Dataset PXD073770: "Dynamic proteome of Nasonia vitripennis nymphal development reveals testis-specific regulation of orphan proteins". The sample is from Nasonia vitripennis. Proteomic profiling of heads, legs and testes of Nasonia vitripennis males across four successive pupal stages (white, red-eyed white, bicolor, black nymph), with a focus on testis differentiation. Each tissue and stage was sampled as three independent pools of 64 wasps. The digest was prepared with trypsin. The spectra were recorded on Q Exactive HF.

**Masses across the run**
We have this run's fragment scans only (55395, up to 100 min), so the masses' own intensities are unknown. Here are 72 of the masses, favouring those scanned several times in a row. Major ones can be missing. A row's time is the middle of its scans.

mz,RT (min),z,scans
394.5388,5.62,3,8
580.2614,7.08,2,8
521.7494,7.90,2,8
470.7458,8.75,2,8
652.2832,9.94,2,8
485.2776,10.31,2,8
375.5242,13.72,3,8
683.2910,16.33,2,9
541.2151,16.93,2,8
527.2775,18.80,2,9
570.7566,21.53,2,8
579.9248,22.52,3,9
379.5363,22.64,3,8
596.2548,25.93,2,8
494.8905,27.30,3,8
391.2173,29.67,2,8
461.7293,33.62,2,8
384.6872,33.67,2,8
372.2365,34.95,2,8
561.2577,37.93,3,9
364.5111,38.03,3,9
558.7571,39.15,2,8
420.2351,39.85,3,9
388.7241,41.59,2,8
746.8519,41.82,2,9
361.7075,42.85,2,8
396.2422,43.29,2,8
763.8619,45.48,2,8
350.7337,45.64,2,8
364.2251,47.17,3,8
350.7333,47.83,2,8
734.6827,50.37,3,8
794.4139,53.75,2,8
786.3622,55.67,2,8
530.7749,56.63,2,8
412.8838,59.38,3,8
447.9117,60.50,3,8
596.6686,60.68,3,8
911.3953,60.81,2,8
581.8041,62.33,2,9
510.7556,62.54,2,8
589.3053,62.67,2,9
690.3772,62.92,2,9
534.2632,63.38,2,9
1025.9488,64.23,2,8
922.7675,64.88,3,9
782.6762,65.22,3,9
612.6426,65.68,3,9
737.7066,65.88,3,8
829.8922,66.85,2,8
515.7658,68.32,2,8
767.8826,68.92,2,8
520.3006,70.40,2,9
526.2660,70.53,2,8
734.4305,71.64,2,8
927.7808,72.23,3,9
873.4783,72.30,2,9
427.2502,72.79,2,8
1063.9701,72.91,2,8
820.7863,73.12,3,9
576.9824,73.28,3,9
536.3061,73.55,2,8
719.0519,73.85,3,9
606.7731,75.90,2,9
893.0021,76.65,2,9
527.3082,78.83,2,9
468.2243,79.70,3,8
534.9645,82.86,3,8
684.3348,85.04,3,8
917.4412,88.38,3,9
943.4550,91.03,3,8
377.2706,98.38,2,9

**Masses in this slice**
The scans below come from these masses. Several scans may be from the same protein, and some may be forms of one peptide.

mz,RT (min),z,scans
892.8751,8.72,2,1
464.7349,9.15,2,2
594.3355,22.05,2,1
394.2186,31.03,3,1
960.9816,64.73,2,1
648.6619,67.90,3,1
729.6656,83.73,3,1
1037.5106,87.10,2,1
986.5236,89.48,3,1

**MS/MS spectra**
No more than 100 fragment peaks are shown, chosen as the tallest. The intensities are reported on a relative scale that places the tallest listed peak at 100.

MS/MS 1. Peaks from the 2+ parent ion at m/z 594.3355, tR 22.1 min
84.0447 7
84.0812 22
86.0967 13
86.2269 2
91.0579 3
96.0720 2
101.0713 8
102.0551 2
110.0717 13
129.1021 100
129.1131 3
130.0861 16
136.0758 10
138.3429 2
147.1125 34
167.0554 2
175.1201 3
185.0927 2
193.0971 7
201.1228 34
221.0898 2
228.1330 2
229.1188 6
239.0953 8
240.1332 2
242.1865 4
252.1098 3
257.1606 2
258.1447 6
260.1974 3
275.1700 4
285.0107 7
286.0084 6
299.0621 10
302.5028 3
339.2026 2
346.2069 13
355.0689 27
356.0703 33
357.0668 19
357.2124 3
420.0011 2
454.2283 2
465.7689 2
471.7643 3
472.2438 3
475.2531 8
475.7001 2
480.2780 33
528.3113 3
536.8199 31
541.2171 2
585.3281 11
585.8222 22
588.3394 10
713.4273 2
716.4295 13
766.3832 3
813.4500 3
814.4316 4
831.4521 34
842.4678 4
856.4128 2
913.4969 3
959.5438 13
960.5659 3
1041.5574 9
Suggested sequence: DLKDKIEAQK [99%]
Matched peaks: 129.1021: y1-H2O+, 147.1125: y1+, 831.4521: y7+, 201.1228: a2+, 480.2780: y8++, 536.8199: y9++, 84.0812: imm. K-NH3, 585.8222: parent-NH3++, 130.0861: y1-NH3+, 716.4295: y6+, 86.0967: imm. L/I, 959.5438: y8+, 346.2069: y3+, 585.3281: parent-H2O++, 588.3394: y5+, 1041.5574: b9+, 101.0713: imm. Q, 475.2531: y4+, 84.0447: imm. E-H2O, 258.1447: y2-NH3+, 229.1188: b2+, 275.1700: y2+, 242.1865: int(LK), 814.4316: y7-NH3+, 842.4678: b7+, 813.4500: y7-H2O+, 528.3113: y9-NH3++, 471.7643: y8-NH3++, 913.4969: b8+, 472.2438: b4+, 357.2124: b3+, 339.2026: b3-H2O+, 713.4273: b6+, 257.1606: y2-H2O+, 454.2283: b4-H2O+, 102.0551: imm. E

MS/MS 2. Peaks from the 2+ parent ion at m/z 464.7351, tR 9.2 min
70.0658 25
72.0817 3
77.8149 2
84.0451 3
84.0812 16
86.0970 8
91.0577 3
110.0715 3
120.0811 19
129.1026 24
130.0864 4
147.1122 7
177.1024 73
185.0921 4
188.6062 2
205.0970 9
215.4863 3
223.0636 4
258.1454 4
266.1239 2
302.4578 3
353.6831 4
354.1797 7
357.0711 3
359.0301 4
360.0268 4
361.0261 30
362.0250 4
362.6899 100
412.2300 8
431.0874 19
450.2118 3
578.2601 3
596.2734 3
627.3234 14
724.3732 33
Suggested sequence: GFPSQHQK [98%]
Matched peaks: 362.6899: y6++, 177.1024: a2+, 724.3732: y6+, 70.0658: imm. P, 129.1026: y1-H2O+, 120.0811: imm. F, 84.0812: imm. K-NH3, 627.3234: y5+, 205.0970: b2+, 412.2300: y3+, 354.1797: y6-NH3++, 147.1122: y1+, 353.6831: y6-H2O++, 185.0921: int(PS), 130.0864: y1-NH3+, 258.1454: y2-NH3+, 110.0715: imm. H, 450.2118: int(PSQH), 84.0451: imm. Q-NH3, 266.1239: int(QH)

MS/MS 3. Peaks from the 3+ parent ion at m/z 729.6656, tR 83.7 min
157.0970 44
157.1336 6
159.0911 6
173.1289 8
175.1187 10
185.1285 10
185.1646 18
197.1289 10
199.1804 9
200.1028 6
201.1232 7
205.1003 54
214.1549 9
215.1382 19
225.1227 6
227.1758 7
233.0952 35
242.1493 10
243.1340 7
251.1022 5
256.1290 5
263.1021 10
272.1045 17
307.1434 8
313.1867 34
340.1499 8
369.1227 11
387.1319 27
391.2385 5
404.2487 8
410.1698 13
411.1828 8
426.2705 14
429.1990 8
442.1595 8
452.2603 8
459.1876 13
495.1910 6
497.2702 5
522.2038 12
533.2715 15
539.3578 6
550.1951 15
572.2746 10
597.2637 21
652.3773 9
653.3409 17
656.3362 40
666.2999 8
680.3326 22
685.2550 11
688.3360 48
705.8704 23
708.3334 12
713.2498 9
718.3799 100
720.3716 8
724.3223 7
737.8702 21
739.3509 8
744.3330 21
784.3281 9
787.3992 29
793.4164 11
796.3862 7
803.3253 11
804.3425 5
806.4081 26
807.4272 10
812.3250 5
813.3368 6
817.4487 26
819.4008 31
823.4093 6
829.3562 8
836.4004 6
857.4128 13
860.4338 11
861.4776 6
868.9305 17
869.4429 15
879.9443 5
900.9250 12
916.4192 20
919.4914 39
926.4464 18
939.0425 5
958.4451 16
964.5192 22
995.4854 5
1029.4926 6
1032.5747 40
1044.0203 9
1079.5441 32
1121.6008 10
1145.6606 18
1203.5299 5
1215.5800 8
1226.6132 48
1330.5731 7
Suggested sequence: none found

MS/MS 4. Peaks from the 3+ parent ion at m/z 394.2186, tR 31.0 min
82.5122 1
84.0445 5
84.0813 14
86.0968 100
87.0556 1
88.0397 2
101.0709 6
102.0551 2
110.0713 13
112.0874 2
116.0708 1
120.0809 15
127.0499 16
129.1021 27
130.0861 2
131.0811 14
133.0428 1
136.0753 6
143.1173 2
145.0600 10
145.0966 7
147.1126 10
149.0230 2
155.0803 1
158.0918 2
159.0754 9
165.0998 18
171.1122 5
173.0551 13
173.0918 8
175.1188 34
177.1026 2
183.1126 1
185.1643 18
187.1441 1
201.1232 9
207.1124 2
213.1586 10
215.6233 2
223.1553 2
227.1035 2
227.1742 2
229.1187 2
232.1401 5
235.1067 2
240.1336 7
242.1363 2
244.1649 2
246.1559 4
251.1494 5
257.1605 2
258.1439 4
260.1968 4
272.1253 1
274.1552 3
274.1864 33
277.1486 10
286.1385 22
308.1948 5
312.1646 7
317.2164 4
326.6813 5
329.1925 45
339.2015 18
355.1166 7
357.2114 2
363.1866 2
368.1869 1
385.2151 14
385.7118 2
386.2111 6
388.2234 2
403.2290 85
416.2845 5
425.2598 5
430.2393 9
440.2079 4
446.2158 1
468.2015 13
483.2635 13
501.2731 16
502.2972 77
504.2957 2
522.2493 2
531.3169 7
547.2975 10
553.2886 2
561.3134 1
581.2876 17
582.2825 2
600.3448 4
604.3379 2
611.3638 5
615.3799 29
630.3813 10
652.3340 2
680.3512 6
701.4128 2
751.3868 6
Suggested sequence: unknown
Seems to contain ions of: SAVDVGLK (2+, m/z 394.73): 147.1126: y1+, 159.0754: b2+, 258.1439: b3+, 260.1968: y2+, 317.2164: y3+, 416.2845: y4+, 531.3169: y5+, 630.3813: y6+

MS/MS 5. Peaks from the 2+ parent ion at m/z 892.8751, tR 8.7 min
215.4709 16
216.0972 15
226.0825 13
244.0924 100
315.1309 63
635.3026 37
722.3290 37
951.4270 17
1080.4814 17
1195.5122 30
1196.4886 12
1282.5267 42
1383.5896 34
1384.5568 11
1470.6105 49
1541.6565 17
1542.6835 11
Suggested sequence: NEASTSDETQSGTDNTK [99%]
Matched peaks: 244.0924: b2+, 315.1309: b3+, 1470.6105: y14+, 1282.5267: y12+, 722.3290: y7+, 635.3026: y6+, 1383.5896: y13+, 1195.5122: y11+, 951.4270: y9+, 1541.6565: y15+, 1080.4814: y10+, 216.0972: a2+, 226.0825: b2-H2O+

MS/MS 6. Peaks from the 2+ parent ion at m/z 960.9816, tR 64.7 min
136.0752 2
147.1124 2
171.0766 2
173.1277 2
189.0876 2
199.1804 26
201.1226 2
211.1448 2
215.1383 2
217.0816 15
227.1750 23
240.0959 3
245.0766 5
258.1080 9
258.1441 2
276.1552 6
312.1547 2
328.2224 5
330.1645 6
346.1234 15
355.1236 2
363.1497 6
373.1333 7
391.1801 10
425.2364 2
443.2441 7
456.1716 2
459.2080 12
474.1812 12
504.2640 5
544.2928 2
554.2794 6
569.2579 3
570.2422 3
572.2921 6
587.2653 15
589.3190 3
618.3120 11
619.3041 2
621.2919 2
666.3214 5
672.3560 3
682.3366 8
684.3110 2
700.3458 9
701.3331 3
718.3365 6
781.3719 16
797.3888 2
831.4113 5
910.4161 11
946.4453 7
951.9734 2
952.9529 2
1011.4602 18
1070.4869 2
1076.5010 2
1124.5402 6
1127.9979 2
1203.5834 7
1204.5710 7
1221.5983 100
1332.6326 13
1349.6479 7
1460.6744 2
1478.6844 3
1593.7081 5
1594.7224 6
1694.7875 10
Suggested sequence: ILTDEQPLTEYNIDEK [90%]
Matched peaks: 1221.5983: y10+, 199.1804: a2+, 227.1750: b2+, 1011.4602: y8+, 781.3719: y6+, 217.0816: int(TD), 346.1234: int(TDE), 1332.6326: y11-NH3+, 459.2080: int(LTDE), 474.1812: int(TDEQ), 618.3120: y5+, 910.4161: y7+, 391.1801: y3+, 1694.7875: y14+, 700.3458: b6+, 258.1080: int(EQ), 682.3366: b6-H2O+, 1349.6479: y11+, 1203.5834: y10-H2O+, 443.2441: b4+, 373.1333: int(DEQ), 1204.5710: y10-NH3+, 1594.7224: y13+ iso1, 554.2794: b5-H2O+, 1124.5402: y9+, 572.2921: b5+, 330.1645: int(LTD), 276.1552: y2+, 718.3365: int(PLTEYN), 666.3214: y11-H2O++, 1593.7081: y13+, 245.0766: int(DE), 504.2640: y4+, 328.2224: b3+, 672.3560: a6+, 240.0959: int(EQ-H2O), 1478.6844: y12+, 258.1441: y2-H2O+, 215.1383: int(LT), 147.1124: y1+, 544.2928: a5+, 136.0752: imm. Y, 425.2364: b4-H2O+, 951.9734: parent-H2O++, 355.1236: int(DEQ-H2O), 1460.6744: y12-H2O+, 211.1448: int(PL), 797.3888: b7+, 312.1547: int(LTD-H2O), 189.0876: int(TD-CO)

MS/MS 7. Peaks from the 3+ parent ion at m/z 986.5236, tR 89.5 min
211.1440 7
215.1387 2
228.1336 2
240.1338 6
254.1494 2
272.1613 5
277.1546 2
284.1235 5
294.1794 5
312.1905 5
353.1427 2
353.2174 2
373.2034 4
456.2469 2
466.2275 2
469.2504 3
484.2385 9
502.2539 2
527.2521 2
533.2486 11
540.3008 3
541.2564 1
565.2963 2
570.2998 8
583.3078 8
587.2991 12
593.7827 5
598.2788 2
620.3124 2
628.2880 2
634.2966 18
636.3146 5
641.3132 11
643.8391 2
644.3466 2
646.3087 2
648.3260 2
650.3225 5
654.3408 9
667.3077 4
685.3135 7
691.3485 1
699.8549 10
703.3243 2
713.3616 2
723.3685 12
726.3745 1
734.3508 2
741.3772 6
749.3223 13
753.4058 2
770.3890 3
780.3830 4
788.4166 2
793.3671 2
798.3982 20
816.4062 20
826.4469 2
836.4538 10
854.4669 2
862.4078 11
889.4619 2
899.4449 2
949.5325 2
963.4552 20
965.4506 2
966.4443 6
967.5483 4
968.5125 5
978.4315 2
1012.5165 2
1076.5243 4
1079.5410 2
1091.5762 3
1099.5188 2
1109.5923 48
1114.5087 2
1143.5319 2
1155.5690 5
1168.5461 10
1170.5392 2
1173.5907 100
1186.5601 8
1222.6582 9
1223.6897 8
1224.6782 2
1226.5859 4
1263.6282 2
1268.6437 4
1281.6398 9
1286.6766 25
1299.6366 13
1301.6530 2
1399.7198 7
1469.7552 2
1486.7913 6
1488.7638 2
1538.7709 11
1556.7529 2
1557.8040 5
Suggested sequence: unassigned
Seems to contain ions of: SLATEGSGLPADSLVASILPITLDTPM[+15.9949]NR (3+, m/z 985.85): 272.1613: b3+, 502.2539: b5+, 533.2486: y4+, 634.2966: y5+, 646.3087: b7+, 703.3243: b8+, 749.3223: y6+, 816.4062: b9+, 862.4078: y7+, 963.4552: y8+, 1173.5907: y10+, 1186.5601: b13+, 1286.6766: y11+, 1299.6366: b14+, 1469.7552: b16+, 1486.7913: y13+

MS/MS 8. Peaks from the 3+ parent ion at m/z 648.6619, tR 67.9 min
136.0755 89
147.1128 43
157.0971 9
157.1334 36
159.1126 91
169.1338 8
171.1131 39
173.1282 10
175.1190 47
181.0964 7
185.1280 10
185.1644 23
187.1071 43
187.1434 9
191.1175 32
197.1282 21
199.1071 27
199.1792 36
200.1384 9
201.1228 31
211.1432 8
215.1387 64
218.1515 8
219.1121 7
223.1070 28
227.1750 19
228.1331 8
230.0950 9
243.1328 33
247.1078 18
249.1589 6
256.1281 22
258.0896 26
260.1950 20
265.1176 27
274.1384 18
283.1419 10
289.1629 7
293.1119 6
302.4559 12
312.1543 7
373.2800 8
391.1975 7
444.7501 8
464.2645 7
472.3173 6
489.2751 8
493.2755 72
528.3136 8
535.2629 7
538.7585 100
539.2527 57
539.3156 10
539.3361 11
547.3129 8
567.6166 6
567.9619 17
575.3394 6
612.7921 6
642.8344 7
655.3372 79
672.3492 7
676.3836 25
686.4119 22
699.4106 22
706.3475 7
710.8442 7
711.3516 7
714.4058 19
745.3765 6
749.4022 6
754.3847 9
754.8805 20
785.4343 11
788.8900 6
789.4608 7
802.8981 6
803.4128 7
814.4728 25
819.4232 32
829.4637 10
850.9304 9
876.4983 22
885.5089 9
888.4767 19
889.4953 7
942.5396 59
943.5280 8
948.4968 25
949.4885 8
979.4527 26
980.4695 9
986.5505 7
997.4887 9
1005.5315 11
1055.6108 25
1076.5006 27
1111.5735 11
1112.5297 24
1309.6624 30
Suggested sequence: SVSYPTPTYYAHLAAFR [99%]
Matched peaks: 159.1126: a2+, 136.0755: imm. Y, 655.3372: y11++, 175.1190: y1+, 187.1071: b2+, 1309.6624: y11+, 948.4968: y8+, 256.1281: b3-H2O+, 714.4058: y6+, 274.1384: b3+, 1111.5735: y9+, 785.4343: y7+, 754.3847: y13++, 464.2645: y4+, 802.8981: b15-H2O++, 745.3765: y13-H2O++
Probably mixed in: AFPC[+57.0215]FDEPALK (2+, m/z 647.81): 147.1128: y1+, 219.1121: b2+, 260.1950: y2+, 672.3492: y6+, 819.4232: y7+, 979.4527: y8+, 1076.5006: y9+

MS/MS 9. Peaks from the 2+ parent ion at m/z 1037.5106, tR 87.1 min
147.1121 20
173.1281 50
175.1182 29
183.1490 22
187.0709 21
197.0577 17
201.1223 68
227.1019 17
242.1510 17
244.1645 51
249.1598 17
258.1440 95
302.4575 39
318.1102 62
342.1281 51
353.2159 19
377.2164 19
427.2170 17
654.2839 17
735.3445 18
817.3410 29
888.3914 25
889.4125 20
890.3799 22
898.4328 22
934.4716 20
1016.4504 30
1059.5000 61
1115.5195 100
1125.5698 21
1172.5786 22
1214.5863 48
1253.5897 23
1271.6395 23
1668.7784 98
Suggested sequence: SLGFPEDLVVQAYFAC[+57.0215]EK as its M+1 isotope [99%]
Matched peaks: 1115.5195: y9+, 1668.7784: y14+, 258.1440: b3+, 201.1223: b2+, 342.1281: int(PED), 173.1281: a2+, 1214.5863: y10+, 1016.4504: y8+, 817.3410: y6+, 888.3914: y7+, 147.1121: y1+, 227.1019: int(PE), 654.2839: y5+

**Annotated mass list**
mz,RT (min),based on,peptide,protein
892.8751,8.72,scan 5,NEASTSDETQSGTDNTK,UV excision repair protein RAD23 (A0A7M7GG87)
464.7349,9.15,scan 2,GFPSQHQK,UV excision repair protein RAD23 (A0A7M7GG87)
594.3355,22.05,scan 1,DLKDKIEAQK,UV excision repair protein RAD23 (A0A7M7GG87)
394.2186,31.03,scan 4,unassigned,-
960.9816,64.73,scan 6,ILTDEQPLTEYNIDEK,UV excision repair protein RAD23 (A0A7M7GG87)
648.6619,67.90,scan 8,SVSYPTPTYYAHLAAFR,Uncharacterized protein (A0A7M7HB81)
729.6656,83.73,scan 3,unassigned,-
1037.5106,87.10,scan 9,SLGFPEDLVVQAYFAC[+57.0215]EK as its M+1 isotope,UV excision repair protein RAD23 (A0A7M7GG87)
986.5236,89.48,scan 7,unassigned,-

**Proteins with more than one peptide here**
- Scans 1, 2, 5, 6 and 9: 5 peptides of UV excision repair protein RAD23 (A0A7M7GG87). These scans cover residues 25-42, 49-64, 76-92 and 344-361 of its 377 residues.